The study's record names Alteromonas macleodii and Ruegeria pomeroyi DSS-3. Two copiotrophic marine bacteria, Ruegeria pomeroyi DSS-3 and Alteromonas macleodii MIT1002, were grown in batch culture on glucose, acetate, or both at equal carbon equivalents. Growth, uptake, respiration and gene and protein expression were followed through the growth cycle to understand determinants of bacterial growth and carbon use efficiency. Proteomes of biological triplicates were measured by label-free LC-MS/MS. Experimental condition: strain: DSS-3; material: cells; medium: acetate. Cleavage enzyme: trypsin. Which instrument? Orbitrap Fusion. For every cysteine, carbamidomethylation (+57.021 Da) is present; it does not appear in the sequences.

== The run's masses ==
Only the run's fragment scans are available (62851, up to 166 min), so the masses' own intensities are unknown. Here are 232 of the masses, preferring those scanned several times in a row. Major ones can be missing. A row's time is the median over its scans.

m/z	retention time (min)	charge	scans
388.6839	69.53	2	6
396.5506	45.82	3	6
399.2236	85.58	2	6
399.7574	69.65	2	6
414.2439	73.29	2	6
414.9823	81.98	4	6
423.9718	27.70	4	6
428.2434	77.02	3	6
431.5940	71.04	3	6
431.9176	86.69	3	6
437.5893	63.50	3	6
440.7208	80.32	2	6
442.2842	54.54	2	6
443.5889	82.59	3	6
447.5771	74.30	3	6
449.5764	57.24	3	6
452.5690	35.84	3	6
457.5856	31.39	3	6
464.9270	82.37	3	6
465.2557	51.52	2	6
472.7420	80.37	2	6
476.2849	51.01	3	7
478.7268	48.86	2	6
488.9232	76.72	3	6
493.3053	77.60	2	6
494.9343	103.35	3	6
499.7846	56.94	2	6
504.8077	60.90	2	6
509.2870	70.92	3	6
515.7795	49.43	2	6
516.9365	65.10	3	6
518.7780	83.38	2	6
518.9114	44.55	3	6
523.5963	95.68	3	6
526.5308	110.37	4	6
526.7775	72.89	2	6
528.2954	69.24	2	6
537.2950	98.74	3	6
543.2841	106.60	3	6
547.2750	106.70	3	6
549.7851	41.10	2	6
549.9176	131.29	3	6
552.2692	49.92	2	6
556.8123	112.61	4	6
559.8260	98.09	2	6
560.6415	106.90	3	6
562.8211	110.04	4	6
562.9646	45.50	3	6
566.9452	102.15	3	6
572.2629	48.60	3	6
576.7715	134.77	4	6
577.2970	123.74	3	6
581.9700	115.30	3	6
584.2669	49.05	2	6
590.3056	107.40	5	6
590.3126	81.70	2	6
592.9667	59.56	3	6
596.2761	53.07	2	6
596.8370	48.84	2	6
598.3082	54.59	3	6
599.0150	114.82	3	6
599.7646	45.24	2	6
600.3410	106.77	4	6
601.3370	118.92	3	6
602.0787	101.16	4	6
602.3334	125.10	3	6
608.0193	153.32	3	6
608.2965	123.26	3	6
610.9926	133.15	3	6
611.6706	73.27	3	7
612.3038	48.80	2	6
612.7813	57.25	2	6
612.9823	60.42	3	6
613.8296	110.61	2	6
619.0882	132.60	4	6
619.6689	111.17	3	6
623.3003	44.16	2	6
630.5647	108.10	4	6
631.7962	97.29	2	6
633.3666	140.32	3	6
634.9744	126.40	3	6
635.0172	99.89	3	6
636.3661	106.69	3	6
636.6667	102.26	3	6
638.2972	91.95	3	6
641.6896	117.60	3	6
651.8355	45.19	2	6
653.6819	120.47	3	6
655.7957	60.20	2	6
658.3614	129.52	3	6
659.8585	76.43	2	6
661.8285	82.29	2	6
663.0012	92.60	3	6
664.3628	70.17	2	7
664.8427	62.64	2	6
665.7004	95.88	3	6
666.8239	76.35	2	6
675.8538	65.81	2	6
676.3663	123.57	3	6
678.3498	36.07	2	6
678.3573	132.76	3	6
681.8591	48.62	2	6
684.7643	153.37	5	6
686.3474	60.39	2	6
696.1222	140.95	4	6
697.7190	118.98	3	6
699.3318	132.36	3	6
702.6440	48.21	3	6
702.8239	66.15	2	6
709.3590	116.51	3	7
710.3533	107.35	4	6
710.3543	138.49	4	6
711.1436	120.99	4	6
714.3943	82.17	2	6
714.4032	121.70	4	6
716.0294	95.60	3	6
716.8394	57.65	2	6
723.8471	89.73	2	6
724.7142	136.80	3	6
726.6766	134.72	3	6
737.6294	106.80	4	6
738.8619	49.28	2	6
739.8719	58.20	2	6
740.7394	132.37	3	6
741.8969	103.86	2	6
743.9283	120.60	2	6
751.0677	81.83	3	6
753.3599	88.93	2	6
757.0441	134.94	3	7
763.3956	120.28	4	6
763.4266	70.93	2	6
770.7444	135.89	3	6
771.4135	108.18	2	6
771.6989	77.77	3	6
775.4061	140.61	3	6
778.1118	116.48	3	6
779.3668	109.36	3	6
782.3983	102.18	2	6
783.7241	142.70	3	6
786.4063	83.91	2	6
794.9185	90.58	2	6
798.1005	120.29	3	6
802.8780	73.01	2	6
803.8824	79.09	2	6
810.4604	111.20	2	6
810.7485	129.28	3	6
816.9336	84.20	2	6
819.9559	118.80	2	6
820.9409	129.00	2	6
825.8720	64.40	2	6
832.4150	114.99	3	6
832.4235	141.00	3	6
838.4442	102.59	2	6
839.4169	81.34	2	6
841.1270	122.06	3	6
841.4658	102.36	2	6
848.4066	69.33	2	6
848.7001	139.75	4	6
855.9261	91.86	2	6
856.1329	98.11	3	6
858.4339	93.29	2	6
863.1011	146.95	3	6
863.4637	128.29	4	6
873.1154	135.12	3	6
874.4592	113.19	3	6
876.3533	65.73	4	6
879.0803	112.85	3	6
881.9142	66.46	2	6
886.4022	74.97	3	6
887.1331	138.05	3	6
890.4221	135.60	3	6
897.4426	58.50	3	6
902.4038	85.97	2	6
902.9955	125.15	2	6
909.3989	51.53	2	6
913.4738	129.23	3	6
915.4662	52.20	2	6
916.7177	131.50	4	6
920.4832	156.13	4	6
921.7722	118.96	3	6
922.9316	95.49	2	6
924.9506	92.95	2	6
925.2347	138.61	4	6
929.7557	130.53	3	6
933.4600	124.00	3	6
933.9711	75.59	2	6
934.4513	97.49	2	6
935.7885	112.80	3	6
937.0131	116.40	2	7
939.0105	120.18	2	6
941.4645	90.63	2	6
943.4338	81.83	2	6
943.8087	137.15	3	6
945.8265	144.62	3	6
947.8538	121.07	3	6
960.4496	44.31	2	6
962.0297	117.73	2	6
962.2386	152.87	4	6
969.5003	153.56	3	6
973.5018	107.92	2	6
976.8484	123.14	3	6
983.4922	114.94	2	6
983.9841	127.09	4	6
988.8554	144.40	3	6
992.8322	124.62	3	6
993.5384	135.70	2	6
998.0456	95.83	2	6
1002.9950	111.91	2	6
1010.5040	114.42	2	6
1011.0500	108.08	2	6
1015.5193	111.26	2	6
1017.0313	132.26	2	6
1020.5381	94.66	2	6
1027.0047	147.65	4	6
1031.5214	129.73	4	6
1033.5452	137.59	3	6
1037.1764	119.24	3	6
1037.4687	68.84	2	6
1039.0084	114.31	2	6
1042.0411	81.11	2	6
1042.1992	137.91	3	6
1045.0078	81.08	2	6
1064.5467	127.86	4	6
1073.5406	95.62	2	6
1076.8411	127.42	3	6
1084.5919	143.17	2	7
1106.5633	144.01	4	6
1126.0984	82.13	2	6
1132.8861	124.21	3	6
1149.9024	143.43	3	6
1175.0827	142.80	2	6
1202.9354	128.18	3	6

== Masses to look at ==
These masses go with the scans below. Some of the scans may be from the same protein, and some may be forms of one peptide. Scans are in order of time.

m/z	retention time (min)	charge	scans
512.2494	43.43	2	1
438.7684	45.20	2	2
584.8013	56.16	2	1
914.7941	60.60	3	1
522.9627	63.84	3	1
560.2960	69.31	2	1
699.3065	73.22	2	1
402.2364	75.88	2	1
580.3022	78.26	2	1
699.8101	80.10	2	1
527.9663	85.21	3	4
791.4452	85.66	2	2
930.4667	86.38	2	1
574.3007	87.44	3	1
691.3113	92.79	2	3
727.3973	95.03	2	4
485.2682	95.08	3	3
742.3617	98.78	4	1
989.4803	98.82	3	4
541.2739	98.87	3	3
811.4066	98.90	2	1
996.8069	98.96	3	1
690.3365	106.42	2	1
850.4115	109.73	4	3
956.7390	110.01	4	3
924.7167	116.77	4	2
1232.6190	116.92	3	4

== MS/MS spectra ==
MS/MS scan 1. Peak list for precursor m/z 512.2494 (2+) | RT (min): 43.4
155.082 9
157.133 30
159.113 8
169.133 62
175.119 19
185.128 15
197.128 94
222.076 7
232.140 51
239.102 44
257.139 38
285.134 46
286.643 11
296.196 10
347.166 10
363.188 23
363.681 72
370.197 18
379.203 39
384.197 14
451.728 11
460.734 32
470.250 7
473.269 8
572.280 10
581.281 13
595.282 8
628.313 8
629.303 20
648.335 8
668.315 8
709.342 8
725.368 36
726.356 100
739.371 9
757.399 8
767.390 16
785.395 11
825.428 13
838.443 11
Interpretation: HFGKESVYG [0.90]
Protein: DUF2853 family protein (SPO3859, Q5LLR2)
Assigned peaks: 239.102 y2; 285.134 b2; 470.250 b4; 785.395 b7; 581.281 b5-18; 668.315 b6-18; 767.390 b7-18; 384.197 b7-18^2; 257.139 a2; 757.399 a7

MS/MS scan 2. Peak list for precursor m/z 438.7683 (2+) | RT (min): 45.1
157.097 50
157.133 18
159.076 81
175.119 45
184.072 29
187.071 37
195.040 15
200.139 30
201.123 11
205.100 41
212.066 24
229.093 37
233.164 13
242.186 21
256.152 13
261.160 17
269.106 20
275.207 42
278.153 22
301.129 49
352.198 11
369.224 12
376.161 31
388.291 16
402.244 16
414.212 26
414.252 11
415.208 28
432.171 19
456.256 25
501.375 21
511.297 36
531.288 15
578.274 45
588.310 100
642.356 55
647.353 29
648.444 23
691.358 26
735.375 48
Interpretation: NNFLIKK [0.99]
Protein: DUF2853 family protein (SPO3859, Q5LLR2)
Assigned peaks: 275.207 y2; 388.291 y3; 501.375 y4; 648.444 y5; 229.093 b2; 376.161 b3; 212.066 b2-17
Likely interfering peptide: AAFGEQVR (2+), giving 175.119 y1; 402.244 y3; 531.288 y4; 588.310 y5; 735.375 y6

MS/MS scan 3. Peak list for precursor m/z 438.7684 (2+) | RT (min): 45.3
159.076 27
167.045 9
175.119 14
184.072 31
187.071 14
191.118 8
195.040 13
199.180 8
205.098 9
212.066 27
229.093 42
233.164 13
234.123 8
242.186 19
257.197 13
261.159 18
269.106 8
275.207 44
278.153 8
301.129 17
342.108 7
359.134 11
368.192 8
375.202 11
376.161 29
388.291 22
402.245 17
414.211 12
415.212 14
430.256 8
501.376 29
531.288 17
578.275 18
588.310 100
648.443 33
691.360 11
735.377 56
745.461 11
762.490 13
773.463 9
The same precursor as scan 2 and at about the same time. Shared peaks include that scan's b2, b3, y2, y3, y4 and y5.
Interpretation: NNFLIKK [0.99]
Protein: DUF2853 family protein (SPO3859, Q5LLR2)
Assigned peaks: 275.207 y2; 388.291 y3; 501.376 y4; 648.443 y5; 762.490 y6; 229.093 b2; 376.161 b3; 257.197 y2-18; 745.461 y6-17; 212.066 b2-17; 359.134 b3-17; 430.256 precursor-17^2; 375.202 internal NFL
Likely interfering peptide: AAFGEQVR (2+), giving 175.119 y1; 402.245 y3; 531.288 y4; 588.310 y5; 735.377 y6

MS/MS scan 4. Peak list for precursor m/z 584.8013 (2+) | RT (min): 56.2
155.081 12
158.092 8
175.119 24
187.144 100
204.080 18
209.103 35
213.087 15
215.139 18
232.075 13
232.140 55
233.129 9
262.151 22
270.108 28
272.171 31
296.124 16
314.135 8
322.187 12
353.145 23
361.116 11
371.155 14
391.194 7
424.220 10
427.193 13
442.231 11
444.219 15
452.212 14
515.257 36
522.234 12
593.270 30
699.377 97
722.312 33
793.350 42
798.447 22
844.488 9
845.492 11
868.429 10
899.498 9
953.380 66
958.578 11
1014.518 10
Interpretation: GPDTVIAAPDGR [0.99]
Protein: Bifunctional NAD(P)H-hydrate repair enzyme (nnrD, Q5LR39)
Assigned peaks: 175.119 y1; 232.140 y2; 444.219 y4; 515.257 y5; 699.377 y7; 798.447 y8; 899.498 y9; 1014.518 y10; 155.081 b2; 270.108 b3; 371.155 b4; 158.092 y1-17; 427.193 y4-17; 353.145 b4-18; 452.212 b5-18; 213.087 internal PD; 296.124 internal PDT-18; 314.135 internal PDT
Likely interfering peptide: TLCAEAMESR (2+), giving 215.139 b2; 262.151 y2; 391.194 y3; 522.234 y4; 593.270 y5; 722.312 y6; 793.350 y7; 953.380 y8

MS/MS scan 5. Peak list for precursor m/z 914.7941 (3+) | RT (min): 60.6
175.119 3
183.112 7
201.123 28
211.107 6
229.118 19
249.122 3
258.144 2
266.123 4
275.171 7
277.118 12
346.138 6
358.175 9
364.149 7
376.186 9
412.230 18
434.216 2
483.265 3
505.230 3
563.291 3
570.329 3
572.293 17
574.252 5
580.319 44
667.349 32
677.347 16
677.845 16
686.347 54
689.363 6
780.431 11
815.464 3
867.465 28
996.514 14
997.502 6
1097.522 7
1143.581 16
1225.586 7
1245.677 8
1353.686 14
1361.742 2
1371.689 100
Interpretation: unassigned

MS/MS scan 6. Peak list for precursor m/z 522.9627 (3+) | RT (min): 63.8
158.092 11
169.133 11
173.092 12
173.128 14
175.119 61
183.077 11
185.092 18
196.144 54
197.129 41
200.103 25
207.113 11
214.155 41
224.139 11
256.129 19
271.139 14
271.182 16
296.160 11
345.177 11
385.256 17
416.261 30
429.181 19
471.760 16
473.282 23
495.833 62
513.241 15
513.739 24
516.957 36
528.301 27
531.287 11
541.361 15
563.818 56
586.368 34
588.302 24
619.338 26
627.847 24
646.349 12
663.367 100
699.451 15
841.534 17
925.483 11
Interpretation: QIAQALTQGDRPLR [0.99]
Protein: Uncharacterized protein (SPO1998, Q5LRX3)
Assigned peaks: 175.119 y1; 385.256 y3; 541.361 y4; 271.182 y4^2; 471.760 y8^2; 528.301 y9^2; 563.818 y10^2; 627.847 y11^2; 663.367 y12^2; 158.092 y1-17; 925.483 y8-17; 619.338 y11-17^2; 224.139 b2-18; 296.160 b3-17; 214.155 a2; 516.957 precursor-18^3; 200.103 internal AQ; 271.139 internal AQA
Likely interfering peptide: TTAAIIVAAGR (2+), giving 345.177 b4; 473.282 y5; 586.368 y6; 699.451 y7

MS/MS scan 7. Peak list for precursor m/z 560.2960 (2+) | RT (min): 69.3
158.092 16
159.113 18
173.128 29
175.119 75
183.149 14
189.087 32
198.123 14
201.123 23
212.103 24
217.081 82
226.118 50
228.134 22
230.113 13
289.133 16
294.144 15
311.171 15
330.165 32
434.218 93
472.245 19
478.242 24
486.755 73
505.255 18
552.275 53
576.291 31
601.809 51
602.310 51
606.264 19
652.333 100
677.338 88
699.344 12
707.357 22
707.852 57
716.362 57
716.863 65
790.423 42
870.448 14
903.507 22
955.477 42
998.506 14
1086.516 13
Interpretation: SELLTAAQMR [0.99]
Protein: Bifunctional NAD(P)H-hydrate repair enzyme (nnrD, Q5LR39)
Assigned peaks: 175.119 y1; 434.218 y3; 505.255 y4; 576.291 y5; 677.338 y6; 790.423 y7; 903.507 y8; 217.081 b2; 330.165 b3; 158.092 y1-17; 289.133 y2-17; 189.087 a2

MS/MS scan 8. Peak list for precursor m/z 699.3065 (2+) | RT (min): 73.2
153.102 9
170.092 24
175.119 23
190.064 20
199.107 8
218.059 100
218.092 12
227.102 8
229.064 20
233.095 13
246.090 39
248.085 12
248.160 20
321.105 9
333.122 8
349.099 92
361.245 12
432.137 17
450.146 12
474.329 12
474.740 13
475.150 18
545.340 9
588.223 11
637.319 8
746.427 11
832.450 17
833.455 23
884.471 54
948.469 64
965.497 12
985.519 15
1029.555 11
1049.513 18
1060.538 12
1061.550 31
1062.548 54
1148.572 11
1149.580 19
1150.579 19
Interpretation: CGMTPDM(ox)DLLTK [0.99]
Protein: DUF2853 family protein (SPO3859, Q5LLR2)
Assigned peaks: 248.160 y2; 361.245 y3; 474.329 y4; 948.469 y8; 474.740 y8^2; 1049.513 y9; 218.059 b2; 349.099 b3; 450.146 b4; 884.471 y8-64; 985.519 y9-64; 432.137 b4-18; 190.064 a2; 321.105 a3; 199.107 internal TP; 233.095 internal MT; 475.150 internal PDM(ox)D

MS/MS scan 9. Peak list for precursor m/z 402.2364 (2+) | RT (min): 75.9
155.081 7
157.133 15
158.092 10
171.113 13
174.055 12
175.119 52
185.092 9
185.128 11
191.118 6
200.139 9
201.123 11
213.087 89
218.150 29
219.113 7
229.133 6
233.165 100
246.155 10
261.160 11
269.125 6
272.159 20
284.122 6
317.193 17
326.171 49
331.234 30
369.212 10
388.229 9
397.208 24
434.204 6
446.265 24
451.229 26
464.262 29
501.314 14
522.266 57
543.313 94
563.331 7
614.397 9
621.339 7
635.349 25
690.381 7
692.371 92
Interpretation: LFPDIAK [0.99]
Protein: Bifunctional NAD(P)H-hydrate repair enzyme (nnrD, Q5LR39)
Assigned peaks: 218.150 y2; 331.234 y3; 446.265 y4; 543.313 y5; 272.159 y5^2; 690.381 y6; 261.160 b2; 200.139 y2-18; 201.123 y2-17; 233.165 a2; 326.171 internal PDI; 397.208 internal PDIA
Likely interfering peptide: LGLAFER (2+), giving 171.113 b2; 175.119 y1; 451.229 y3; 522.266 y4; 635.349 y5; 692.371 y6

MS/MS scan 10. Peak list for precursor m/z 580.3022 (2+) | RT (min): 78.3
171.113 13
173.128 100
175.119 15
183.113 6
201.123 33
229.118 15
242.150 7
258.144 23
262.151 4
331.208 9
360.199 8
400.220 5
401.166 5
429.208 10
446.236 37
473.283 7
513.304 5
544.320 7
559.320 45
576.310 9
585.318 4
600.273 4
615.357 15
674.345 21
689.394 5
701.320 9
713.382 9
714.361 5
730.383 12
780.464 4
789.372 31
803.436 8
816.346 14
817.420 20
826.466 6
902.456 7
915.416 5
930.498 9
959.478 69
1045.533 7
Interpretation: SIGLDDLPSSR [0.99]
Protein: Bifunctional NAD(P)H-hydrate repair enzyme (nnrD, Q5LR39)
Assigned peaks: 175.119 y1; 262.151 y2; 446.236 y4; 559.320 y5; 674.345 y6; 789.372 y7; 902.456 y8; 959.478 y9; 201.123 b2; 258.144 b3; 714.361 b7; 429.208 y4-17; 183.113 b2-18; 173.128 a2; 171.113 internal IG; 229.118 internal LD; 401.166 internal GLDD

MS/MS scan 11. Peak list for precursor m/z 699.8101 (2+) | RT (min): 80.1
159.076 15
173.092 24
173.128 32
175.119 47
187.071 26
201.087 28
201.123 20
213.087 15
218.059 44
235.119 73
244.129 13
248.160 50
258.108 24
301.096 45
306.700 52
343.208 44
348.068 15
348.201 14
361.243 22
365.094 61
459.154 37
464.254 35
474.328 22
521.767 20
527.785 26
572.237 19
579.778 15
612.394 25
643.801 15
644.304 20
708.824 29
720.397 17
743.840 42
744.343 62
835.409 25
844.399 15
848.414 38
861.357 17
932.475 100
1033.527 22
Interpretation: CGM(ox)TPDMDLLTK as its M+1 isotope [0.99]
Protein: DUF2853 family protein (SPO3859, Q5LLR2)
Assigned peaks: 248.160 y2; 361.243 y3; 474.328 y4; 720.397 y6; 932.475 y8; 1033.527 y9; 218.059 b2; 365.094 b3; 301.096 b3-64; 459.154 internal PDMD; 572.237 internal PDMDL

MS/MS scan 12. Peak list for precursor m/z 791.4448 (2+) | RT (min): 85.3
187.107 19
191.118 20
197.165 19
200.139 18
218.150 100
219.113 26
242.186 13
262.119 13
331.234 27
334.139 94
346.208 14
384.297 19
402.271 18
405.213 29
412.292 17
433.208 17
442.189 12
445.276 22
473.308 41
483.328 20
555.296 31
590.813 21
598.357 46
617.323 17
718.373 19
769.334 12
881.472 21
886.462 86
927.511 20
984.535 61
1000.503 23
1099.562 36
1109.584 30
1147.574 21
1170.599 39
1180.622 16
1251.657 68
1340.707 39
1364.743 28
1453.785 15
Interpretation: KLGLADGPELDAAIAK [0.99]
Protein: DUF2853 family protein (SPO3859, Q5LLR2)
Assigned peaks: 218.150 y2; 331.234 y3; 402.271 y4; 473.308 y5; 927.511 y9; 984.535 y10; 1099.562 y11; 1170.599 y12; 1340.707 y14; 1453.785 y15; 242.186 b2; 412.292 b4; 483.328 b5; 598.357 b6; 881.472 b9; 1109.584 b11; 555.296 b11^2; 1180.622 b12; 590.813 b12^2; 1251.657 b13; 1364.743 b14; 200.139 y2-18; 617.323 b13-18^2; 384.297 a4
Likely interfering peptide: FADVFNPATGDVQAK (2+), giving 219.113 b2; 334.139 b3; 346.208 y3; 433.208 b4; 445.276 y4; 718.373 y7; 886.462 y9; 1000.503 y10; 1147.574 y11

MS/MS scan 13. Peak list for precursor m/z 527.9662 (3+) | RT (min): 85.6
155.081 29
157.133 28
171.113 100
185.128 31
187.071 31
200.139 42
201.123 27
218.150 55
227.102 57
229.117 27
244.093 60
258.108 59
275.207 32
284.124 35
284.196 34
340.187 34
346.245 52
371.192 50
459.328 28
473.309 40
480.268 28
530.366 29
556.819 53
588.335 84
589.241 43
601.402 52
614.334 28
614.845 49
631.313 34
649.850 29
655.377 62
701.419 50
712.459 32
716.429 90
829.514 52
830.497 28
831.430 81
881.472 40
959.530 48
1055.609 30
Interpretation: unknown

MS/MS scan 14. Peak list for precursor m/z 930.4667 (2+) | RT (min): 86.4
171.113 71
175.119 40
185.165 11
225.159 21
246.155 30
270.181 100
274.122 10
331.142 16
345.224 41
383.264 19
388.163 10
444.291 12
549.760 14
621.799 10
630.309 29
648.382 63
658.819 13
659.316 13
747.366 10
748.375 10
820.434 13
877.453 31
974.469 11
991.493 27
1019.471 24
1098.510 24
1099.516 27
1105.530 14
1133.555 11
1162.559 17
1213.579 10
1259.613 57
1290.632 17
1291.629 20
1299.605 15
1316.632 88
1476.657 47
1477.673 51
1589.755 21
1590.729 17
Interpretation: AVVLCGPGNNGGDGFVVAR as its M+1 isotope [0.99]
Protein: Bifunctional NAD(P)H-hydrate repair enzyme (nnrD, Q5LR39)
Assigned peaks: 175.119 y1; 246.155 y2; 345.224 y3; 444.291 y4; 648.382 y6; 820.434 y8; 877.453 y9; 991.493 y10; 1105.530 y11; 1162.559 y12; 1259.613 y13; 630.309 y13^2; 1316.632 y14; 658.819 y14^2; 1476.657 y15; 1589.755 y16; 171.113 b2; 270.181 b3; 383.264 b4; 974.469 y10-17; 621.799 y13-17^2; 1299.605 y14-17; 274.122 internal LC; 331.142 internal LCG; 659.316 y14^2 iso1; 1477.673 y15 iso1

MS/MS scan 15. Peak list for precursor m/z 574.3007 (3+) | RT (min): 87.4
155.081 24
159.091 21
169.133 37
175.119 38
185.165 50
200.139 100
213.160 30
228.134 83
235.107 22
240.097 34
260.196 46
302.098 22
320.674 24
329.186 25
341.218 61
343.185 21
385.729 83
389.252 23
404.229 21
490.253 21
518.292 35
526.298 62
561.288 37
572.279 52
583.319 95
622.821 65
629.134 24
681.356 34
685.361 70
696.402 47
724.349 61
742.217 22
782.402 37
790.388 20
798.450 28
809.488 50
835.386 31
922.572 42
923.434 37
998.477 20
Interpretation: GKRDDLIAQYADDLK [0.99]
Protein: DUF2853 family protein (SPO3859, Q5LLR2)
Assigned peaks: 260.196 y2; 490.253 y4; 561.288 y5; 724.349 y6; 923.434 y8; 572.279 b5; 685.361 b6; 343.185 b6^2; 798.450 b7; 835.386 y7-17; 302.098 internal ADD
Likely interfering peptide: IVATLGPASETYETIR (3+), giving 175.119 y1; 213.160 b2; 389.252 y3; 518.292 y4; 681.356 y5; 782.402 y6; 998.477 y8

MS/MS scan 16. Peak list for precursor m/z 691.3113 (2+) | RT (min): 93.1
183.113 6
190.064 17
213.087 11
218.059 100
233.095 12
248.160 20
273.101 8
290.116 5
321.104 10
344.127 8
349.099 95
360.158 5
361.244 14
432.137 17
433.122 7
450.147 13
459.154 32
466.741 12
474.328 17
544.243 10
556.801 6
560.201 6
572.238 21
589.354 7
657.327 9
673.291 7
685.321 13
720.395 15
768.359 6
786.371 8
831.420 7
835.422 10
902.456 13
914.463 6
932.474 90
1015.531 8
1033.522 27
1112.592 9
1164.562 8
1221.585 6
Compared with scan 8, this peptide measures about 15.99 Da lighter. The peaks in common include scan 8's b2, b3, b4, y2, y3 and y4. Moved by the same mass, divided by the ion's charge: scan 8's y8 to 932.474, y8^2 to 466.741, y9 to 1033.522.
Interpretation: CGMTPDMDLLTK [0.99]
Protein: DUF2853 family protein (SPO3859, Q5LLR2)
Assigned peaks: 248.160 y2; 361.244 y3; 474.328 y4; 589.354 y5; 720.395 y6; 835.422 y7; 932.474 y8; 466.741 y8^2; 1033.522 y9; 1164.562 y10; 1221.585 y11; 218.059 b2; 349.099 b3; 450.147 b4; 914.463 y8-18; 432.137 b4-18; 190.064 a2; 321.104 a3; 213.087 internal PD; 233.095 internal MT; 290.116 internal GMT; 344.127 internal PDM; 360.158 internal MDL; 459.154 internal PDMD; 572.238 internal PDMDL; 685.321 internal PDMDLL

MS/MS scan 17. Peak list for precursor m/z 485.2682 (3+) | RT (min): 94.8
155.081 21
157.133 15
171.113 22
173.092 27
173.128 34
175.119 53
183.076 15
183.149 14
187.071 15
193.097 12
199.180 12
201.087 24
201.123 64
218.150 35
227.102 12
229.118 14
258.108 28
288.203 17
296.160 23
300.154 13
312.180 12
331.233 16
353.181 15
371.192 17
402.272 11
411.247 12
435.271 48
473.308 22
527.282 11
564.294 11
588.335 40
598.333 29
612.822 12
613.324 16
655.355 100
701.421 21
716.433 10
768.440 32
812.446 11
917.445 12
Against scan 12, the neutral mass is about 128.09 Da lighter. Recurring here: scan 12's y2, y3, y4 and y5.
Interpretation: LGLADGPELDAAIAK [0.99]
Protein: DUF2853 family protein (SPO3859, Q5LLR2)
Assigned peaks: 218.150 y2; 331.233 y3; 402.272 y4; 473.308 y5; 588.335 y6; 701.421 y7; 171.113 b2; 527.282 b6; 201.123 y2-17; 812.446 y8-18; 258.108 internal DAA; 300.154 internal LAD; 371.192 internal LDAA

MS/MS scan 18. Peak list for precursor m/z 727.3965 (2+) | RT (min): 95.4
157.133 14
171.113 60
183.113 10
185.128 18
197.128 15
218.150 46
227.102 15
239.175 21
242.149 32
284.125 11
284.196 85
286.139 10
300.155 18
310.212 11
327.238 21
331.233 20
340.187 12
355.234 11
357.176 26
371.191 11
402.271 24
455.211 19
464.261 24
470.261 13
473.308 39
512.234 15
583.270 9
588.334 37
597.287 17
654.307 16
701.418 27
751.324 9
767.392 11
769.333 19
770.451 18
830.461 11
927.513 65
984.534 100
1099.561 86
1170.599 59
The same neutral mass as scan 17, at another charge. Shared peaks include that scan's b2, y2, y3, y4, y5, y6 and y7.
Interpretation: LGLADGPELDAAIAK [0.99]
Protein: DUF2853 family protein (SPO3859, Q5LLR2)
Assigned peaks: 218.150 y2; 331.233 y3; 402.271 y4; 473.308 y5; 588.334 y6; 701.418 y7; 830.461 y8; 927.513 y9; 464.261 y9^2; 984.534 y10; 1099.561 y11; 1170.599 y12; 171.113 b2; 284.196 b3; 355.234 b4; 470.261 b5; 327.238 a4; 157.133 internal LA-28; 185.128 internal LA; 227.102 internal PE; 242.149 internal GLA; 284.125 internal GPE; 300.155 internal LAD; 340.187 internal PEL; 357.176 internal GLAD; 371.191 internal LDAA; 455.211 internal PELD; 597.287 internal PELDAA

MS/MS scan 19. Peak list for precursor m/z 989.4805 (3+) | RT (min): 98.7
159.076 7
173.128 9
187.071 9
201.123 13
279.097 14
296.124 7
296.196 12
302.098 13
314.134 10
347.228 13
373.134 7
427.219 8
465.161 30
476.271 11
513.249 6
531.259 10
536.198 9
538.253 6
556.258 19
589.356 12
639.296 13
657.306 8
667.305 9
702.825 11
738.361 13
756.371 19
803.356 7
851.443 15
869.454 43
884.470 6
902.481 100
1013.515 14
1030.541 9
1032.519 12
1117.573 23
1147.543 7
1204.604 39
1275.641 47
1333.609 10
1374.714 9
Interpretation: VTIGCGPAIYDADASTVASSQPSELETVK [0.99]
Protein: DUF2853 family protein (SPO3859, Q5LLR2)
Assigned peaks: 347.228 y3; 476.271 y4; 589.356 y5; 902.481 y8; 1030.541 y9; 1117.573 y10; 1204.604 y11; 1275.641 y12; 1374.714 y13; 201.123 b2; 531.259 b5; 756.371 b8; 869.454 b9; 1032.519 b10; 1147.543 b11; 1333.609 b13; 884.470 y8-18; 1013.515 y9-17; 296.196 b3-18; 513.249 b5-18; 738.361 b8-18; 851.443 b9-18; 173.128 a2; 159.076 internal AS; 187.071 internal DA; 279.097 internal YD; 296.124 internal PSE-18; 302.098 internal DAD; 314.134 internal PSE; 373.134 internal DADA; 427.219 internal PSEL; 465.161 internal YDAD; 556.258 internal PSELE; 657.306 internal PSELET

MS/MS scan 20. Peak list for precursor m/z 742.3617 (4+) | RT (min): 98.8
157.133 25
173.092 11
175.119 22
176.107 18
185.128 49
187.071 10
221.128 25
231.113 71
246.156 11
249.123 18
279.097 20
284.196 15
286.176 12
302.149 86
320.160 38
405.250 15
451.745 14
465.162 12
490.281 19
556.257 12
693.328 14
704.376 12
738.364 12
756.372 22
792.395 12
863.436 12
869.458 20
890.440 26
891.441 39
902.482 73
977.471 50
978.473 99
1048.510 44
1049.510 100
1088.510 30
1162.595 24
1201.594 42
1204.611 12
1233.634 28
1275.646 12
Same neutral mass as scan 19, in a different charge state and at about the same time. Recurring here: scan 19's b8, b9, y8, y11 and y12.
Interpretation: VTIGCGPAIYDADASTVASSQPSELETVK [0.60]
Protein: DUF2853 family protein (SPO3859, Q5LLR2), if the peptide is right
Assigned peaks: 902.482 y8; 451.745 y8^2; 1204.611 y11; 1275.646 y12; 1049.510 y20^2; 756.372 b8; 869.458 b9; 286.176 y5-18^2; 738.364 b8-18; 465.162 internal YDAD
Likely interfering peptide: FTALASGEVDMLAR (2+), giving 175.119 y1; 246.156 y2; 249.123 b2; 320.160 b3; 490.281 y4; 704.376 y6; 890.440 y8; 977.471 y9; 1048.510 y10

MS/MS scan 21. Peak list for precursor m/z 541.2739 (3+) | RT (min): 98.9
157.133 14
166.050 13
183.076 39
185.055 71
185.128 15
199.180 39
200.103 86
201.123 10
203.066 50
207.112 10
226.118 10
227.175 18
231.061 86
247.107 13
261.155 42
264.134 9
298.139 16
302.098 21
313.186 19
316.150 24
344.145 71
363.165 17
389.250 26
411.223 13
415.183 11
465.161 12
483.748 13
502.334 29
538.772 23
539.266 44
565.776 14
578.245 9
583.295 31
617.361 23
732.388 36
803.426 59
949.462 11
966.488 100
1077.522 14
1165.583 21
Interpretation: DDLIAQYADDLKNK [0.99]
Protein: DUF2853 family protein (SPO3859, Q5LLR2)
Assigned peaks: 261.155 y2; 389.250 y3; 502.334 y4; 617.361 y5; 732.388 y6; 803.426 y7; 966.488 y8; 483.748 y8^2; 1165.583 y10; 583.295 y10^2; 231.061 b2; 344.145 b3; 949.462 y8-17; 1077.522 y9-17; 538.772 y9-18^2; 539.266 y9-17^2; 203.066 a2; 316.150 a3; 157.133 internal IA-28; 185.128 internal IA; 199.180 internal LI-28; 200.103 internal AQ; 227.175 internal LI; 302.098 internal ADD; 313.186 internal IAQ; 363.165 internal AQY; 415.183 internal ADDL; 465.161 internal YADD

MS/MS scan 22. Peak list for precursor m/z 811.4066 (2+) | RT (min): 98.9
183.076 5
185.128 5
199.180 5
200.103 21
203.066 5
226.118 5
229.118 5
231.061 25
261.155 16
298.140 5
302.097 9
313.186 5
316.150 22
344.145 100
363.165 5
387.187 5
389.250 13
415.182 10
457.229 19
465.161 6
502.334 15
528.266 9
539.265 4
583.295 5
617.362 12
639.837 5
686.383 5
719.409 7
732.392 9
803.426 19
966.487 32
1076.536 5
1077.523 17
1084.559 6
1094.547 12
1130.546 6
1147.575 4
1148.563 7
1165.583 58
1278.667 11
The same neutral mass as scan 21, at another charge and at about the same time. The peaks in common include that scan's y3, y4, y5, y6, y7, y8, y10 and y10^2.
Interpretation: DDLIAQYADDLKNK [0.99]
Protein: DUF2853 family protein (SPO3859, Q5LLR2)
Assigned peaks: 261.155 y2; 389.250 y3; 502.334 y4; 617.362 y5; 732.392 y6; 803.426 y7; 966.487 y8; 1094.547 y9; 1165.583 y10; 583.295 y10^2; 1278.667 y11; 639.837 y11^2; 231.061 b2; 344.145 b3; 457.229 b4; 528.266 b5; 1076.536 y9-18; 1077.523 y9-17; 539.265 y9-17^2; 1147.575 y10-18; 1148.563 y10-17; 203.066 a2; 316.150 a3; 185.128 internal IA; 200.103 internal AQ; 229.118 internal DL; 302.097 internal ADD; 313.186 internal IAQ; 363.165 internal AQY; 415.182 internal ADDL; 465.161 internal YADD

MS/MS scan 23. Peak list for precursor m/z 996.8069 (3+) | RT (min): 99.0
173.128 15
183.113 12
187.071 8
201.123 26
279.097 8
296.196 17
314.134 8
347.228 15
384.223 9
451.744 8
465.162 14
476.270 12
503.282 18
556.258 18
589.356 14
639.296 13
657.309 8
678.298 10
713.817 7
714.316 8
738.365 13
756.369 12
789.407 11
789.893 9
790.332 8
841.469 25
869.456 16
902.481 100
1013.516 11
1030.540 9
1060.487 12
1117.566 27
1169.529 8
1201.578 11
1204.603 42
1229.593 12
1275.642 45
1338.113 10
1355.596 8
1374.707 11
Relative to scan 19, this peptide measures about 21.98 Da heavier. Recurring here: that scan's y4, y5, y8, y9, y10, y11, y12 and y13. Moved by the same mass: scan 19's b11 to 1169.529, b13 to 1355.596.
Interpretation: VTIGCGPAIYDADASTVASSQPSELETVK and a sodium ion in place of a proton (+21.982 Da), position not fixed by the fragments [0.90]
Protein: DUF2853 family protein (SPO3859, Q5LLR2)
Assigned peaks: 347.228 y3; 476.270 y4; 589.356 y5; 902.481 y8; 451.744 y8^2; 1030.540 y9; 1117.566 y10; 1204.603 y11; 1275.642 y12; 1374.707 y13; 1060.487 y20^2; 1338.113 y26^2; 201.123 b2; 756.369 b8; 869.456 b9; 1169.529 b11; 1355.596 b13; 1013.516 y9-17; 183.113 b2-18; 296.196 b3-18; 738.365 b8-18; 173.128 a2; 187.071 internal AD; 314.134 internal PSE; 556.258 internal PSELE; 657.309 internal PSELET

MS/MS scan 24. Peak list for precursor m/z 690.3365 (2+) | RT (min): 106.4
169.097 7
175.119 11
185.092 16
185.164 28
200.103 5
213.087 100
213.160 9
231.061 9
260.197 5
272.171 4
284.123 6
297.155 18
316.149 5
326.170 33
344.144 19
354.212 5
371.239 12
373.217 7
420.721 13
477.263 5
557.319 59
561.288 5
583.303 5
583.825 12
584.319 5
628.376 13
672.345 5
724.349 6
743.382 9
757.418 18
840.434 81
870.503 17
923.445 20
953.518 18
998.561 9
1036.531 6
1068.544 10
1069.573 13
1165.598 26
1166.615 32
Compared with scan 22, this peptide measures about 242.14 Da lighter. Recurring here: that scan's b2 and b3. Shifted by that mass: scan 22's y4 to 260.197 (y2 here), y7 to 561.288 (y5 here), y8 to 724.349 (y6 here), y10 to 923.445 (y8 here), y11 to 1036.531 (y9 here).
Interpretation: DDLIAQYADDLK [0.90]
Protein: DUF2853 family protein (SPO3859, Q5LLR2)
Assigned peaks: 260.197 y2; 561.288 y5; 724.349 y6; 923.445 y8; 1036.531 y9; 231.061 b2; 344.144 b3; 316.149 a3
Likely interfering peptide: IVPDLPADWPVR (2+), giving 175.119 y1; 213.160 b2; 371.239 y3; 557.319 y4; 672.345 y5; 743.382 y6; 840.434 y7; 953.518 y8; 1068.544 y9; 1165.598 y10

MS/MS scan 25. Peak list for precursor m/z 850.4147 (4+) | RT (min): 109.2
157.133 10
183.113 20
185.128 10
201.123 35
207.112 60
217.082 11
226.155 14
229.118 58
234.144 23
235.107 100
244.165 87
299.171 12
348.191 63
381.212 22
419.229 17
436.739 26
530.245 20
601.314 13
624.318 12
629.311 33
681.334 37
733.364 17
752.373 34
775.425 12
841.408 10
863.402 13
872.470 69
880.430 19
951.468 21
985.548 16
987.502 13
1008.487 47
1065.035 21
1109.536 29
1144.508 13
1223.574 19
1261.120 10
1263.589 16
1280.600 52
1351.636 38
Interpretation: no reliable match
Part of the spectrum fits: SFLAGNTGAQAGGWFSK (2+), giving 234.144 y2; 235.107 b2; 348.191 b3; 381.212 y3; 419.229 b4; 624.318 y5; 681.334 y6; 752.373 y7; 880.430 y8; 951.468 y9; 1008.487 y10; 1109.536 y11; 1223.574 y12; 1280.600 y13; 1351.636 y14

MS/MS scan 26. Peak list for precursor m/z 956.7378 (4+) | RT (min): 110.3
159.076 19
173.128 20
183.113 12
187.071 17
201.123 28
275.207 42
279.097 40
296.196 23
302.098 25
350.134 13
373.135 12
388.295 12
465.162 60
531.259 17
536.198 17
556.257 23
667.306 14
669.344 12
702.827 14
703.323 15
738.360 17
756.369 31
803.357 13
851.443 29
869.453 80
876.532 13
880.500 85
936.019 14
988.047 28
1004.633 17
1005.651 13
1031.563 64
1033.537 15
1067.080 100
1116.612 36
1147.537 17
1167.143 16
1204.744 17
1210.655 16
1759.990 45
Relative to scan 19, the neutral mass is about 857.50 Da heavier. The peaks in common include that scan's b2, b5, b8, b9 and b11. Shifted by that mass: that scan's y3 to 1204.744 (y10 here), y8 to 1759.990 (y15 here).
Interpretation: VTIGCGPAIYDADASTVASSQPSELETVKNNFLIKK [0.90]
Protein: DUF2853 family protein (SPO3859, Q5LLR2)
Assigned peaks: 275.207 y2; 388.295 y3; 876.532 y7; 1004.633 y8; 1204.744 y10; 1759.990 y15; 880.500 y15^2; 988.047 y17^2; 1031.563 y18^2; 1067.080 y19^2; 1116.612 y20^2; 1167.143 y21^2; 1210.655 y22^2; 201.123 b2; 531.259 b5; 756.369 b8; 869.453 b9; 1147.537 b11; 936.019 y16-17^2; 183.113 b2-18; 296.196 b3-18; 738.360 b8-18; 851.443 b9-18; 173.128 a2; 159.076 internal AS; 187.071 internal DA; 279.097 internal YD; 302.098 internal DAD; 350.134 internal YDA; 373.135 internal DADA; 465.162 internal YDAD; 556.257 internal PSELE

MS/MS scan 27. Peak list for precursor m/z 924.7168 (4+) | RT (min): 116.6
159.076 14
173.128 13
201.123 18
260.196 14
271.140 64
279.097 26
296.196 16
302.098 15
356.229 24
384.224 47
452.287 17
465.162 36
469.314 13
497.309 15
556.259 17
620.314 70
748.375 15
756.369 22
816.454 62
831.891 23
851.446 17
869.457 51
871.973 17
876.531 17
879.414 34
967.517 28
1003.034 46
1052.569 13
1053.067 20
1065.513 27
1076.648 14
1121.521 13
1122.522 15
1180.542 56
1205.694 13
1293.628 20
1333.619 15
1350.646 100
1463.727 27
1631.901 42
Compared with scan 26, this peptide measures about 128.08 Da lighter. The peaks in common include scan 26's b2, b8 and b9. Moved by the same mass, divided by the ion's charge: that scan's y8 to 876.531 (y7 here), y10 to 1076.648 (y9 here), y15 to 1631.901 (y14 here), y15^2 to 816.454 (y14^2 here), y18^2 to 967.517 (y17^2 here).
Interpretation: VTIGCGPAIYDADASTVASSQPSELETVKNNFLIK [0.90]
Protein: DUF2853 family protein (SPO3859, Q5LLR2)
Assigned peaks: 260.196 y2; 876.531 y7; 1076.648 y9; 1205.694 y10; 1631.901 y14; 816.454 y14^2; 967.517 y17^2; 1003.034 y18^2; 1052.569 y19^2; 201.123 b2; 756.369 b8; 869.457 b9; 1333.619 b13; 871.973 y15-17^2; 296.196 b3-18; 851.446 b9-18; 173.128 a2; 302.098 internal DAD; 465.162 internal YDAD; 556.259 internal PSELE; 1053.067 y19^2 iso1

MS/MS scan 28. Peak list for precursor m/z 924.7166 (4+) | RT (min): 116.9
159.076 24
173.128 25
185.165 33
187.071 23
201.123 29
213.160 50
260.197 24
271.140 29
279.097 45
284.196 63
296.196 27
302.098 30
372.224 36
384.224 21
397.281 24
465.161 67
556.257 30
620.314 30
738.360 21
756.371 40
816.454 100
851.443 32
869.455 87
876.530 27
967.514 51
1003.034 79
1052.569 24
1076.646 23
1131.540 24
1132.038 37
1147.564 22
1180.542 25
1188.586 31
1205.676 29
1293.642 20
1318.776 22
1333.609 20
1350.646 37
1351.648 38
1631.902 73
Same precursor as scan 27 and at about the same time. Shared peaks include scan 27's y2, y7, y9, y14, y14^2, y17^2, y18^2 and y19^2.
Interpretation: VTIGCGPAIYDADASTVASSQPSELETVKNNFLIK [0.90]
Protein: DUF2853 family protein (SPO3859, Q5LLR2)
Assigned peaks: 260.197 y2; 876.530 y7; 1076.646 y9; 1318.776 y11; 1631.902 y14; 816.454 y14^2; 967.514 y17^2; 1003.034 y18^2; 1052.569 y19^2; 201.123 b2; 756.371 b8; 869.455 b9; 1333.609 b13; 296.196 b3-18; 738.360 b8-18; 851.443 b9-18; 173.128 a2; 159.076 internal AS; 187.071 internal DA; 279.097 internal YD; 302.098 internal DAD; 465.161 internal YDAD; 556.257 internal PSELE

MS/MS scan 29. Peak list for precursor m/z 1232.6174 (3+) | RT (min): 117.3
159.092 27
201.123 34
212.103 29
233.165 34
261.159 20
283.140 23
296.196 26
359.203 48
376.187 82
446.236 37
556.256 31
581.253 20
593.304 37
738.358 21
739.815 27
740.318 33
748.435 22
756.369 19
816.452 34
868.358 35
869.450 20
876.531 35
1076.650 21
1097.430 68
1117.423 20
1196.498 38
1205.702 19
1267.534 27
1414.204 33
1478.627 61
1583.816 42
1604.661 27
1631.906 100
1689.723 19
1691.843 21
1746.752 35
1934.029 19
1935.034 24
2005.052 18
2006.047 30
The same neutral mass as scan 28, in a different charge state and at about the same time. The peaks in common include that scan's b2, b8, b9, y7, y9, y14 and y14^2.
Interpretation: VTIGCGPAIYDADASTVASSQPSELETVKNNFLIK [0.90]
Protein: DUF2853 family protein (SPO3859, Q5LLR2)
Assigned peaks: 748.435 y6; 876.531 y7; 1076.650 y9; 1205.702 y10; 1631.906 y14; 816.452 y14^2; 1934.029 y17; 2005.052 y18; 1414.204 y26^2; 1691.843 y32^2; 201.123 b2; 756.369 b8; 869.450 b9; 296.196 b3-18; 738.358 b8-18; 1935.034 y17 iso1; 2006.047 y18 iso1
Likely interfering peptide: FIDLPPGEEACFNDASWGPNPNAVNDCDFSPSR (3+), giving 261.159 b2; 359.203 y3; 376.187 b3; 446.236 y4; 593.304 y5; 868.358 y7; 1097.430 y9; 1196.498 y10; 1267.534 y11; 1478.627 y13; 1689.723 y15; 1746.752 y16

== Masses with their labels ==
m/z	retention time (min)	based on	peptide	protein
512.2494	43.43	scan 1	HFGKESVYG	DUF2853 family protein (Q5LLR2)
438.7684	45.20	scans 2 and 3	NNFLIKK	DUF2853 family protein (Q5LLR2)
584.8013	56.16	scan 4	GPDTVIAAPDGR	nnrD
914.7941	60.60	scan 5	unlabelled	-
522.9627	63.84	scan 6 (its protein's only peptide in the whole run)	QIAQALTQGDRPLR	Uncharacterized protein (Q5LRX3) (rests on one peptide)
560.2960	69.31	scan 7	SELLTAAQMR	nnrD
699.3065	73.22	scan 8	CGMTPDM(ox)DLLTK	DUF2853 family protein (Q5LLR2)
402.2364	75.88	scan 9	LFPDIAK	nnrD
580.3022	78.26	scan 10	SIGLDDLPSSR	nnrD
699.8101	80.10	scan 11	CGM(ox)TPDMDLLTK as its M+1 isotope	DUF2853 family protein (Q5LLR2)
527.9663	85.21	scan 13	unlabelled	-
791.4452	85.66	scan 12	KLGLADGPELDAAIAK	DUF2853 family protein (Q5LLR2)
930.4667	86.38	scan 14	AVVLCGPGNNGGDGFVVAR as its M+1 isotope	nnrD
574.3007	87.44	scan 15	GKRDDLIAQYADDLK	DUF2853 family protein (Q5LLR2)
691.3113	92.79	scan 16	CGMTPDMDLLTK	DUF2853 family protein (Q5LLR2)
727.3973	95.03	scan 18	LGLADGPELDAAIAK	DUF2853 family protein (Q5LLR2)
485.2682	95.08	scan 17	LGLADGPELDAAIAK	DUF2853 family protein (Q5LLR2)
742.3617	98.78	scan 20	VTIGCGPAIYDADASTVASSQPSELETVK (uncertain)	DUF2853 family protein (Q5LLR2), if the peptide is right
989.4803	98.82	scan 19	VTIGCGPAIYDADASTVASSQPSELETVK	DUF2853 family protein (Q5LLR2)
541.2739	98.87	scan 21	DDLIAQYADDLKNK	DUF2853 family protein (Q5LLR2)
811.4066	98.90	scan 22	DDLIAQYADDLKNK	DUF2853 family protein (Q5LLR2)
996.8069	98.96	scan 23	VTIGCGPAIYDADASTVASSQPSELETVK and a sodium ion in place of a proton (+21.982 Da), position not fixed by the fragments	DUF2853 family protein (Q5LLR2)
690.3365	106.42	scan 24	DDLIAQYADDLK	DUF2853 family protein (Q5LLR2)
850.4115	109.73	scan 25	unlabelled	-
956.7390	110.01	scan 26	VTIGCGPAIYDADASTVASSQPSELETVKNNFLIKK	DUF2853 family protein (Q5LLR2)
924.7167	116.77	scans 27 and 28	VTIGCGPAIYDADASTVASSQPSELETVKNNFLIK	DUF2853 family protein (Q5LLR2)
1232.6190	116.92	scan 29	VTIGCGPAIYDADASTVASSQPSELETVKNNFLIK	DUF2853 family protein (Q5LLR2)

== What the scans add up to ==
- Scans 1, 2, 3, 8, 11, 12, 15, 16, 17, 18, 19, 21, 22, 23, 24, 26, 27, 28 and 29: 11 peptides of DUF2853 family protein (SPO3859, Q5LLR2). These scans cover residues 2-81 and 105-113 of its 113 residues. Scan 20 may belong here too.
- Scans 4, 7, 9, 10 and 14: 5 peptides of Bifunctional NAD(P)H-hydrate repair enzyme (nnrD, Q5LR39). These scans cover residues 13-22, 79-97, 253-263, 428-434 and 467-478 of its 556 residues.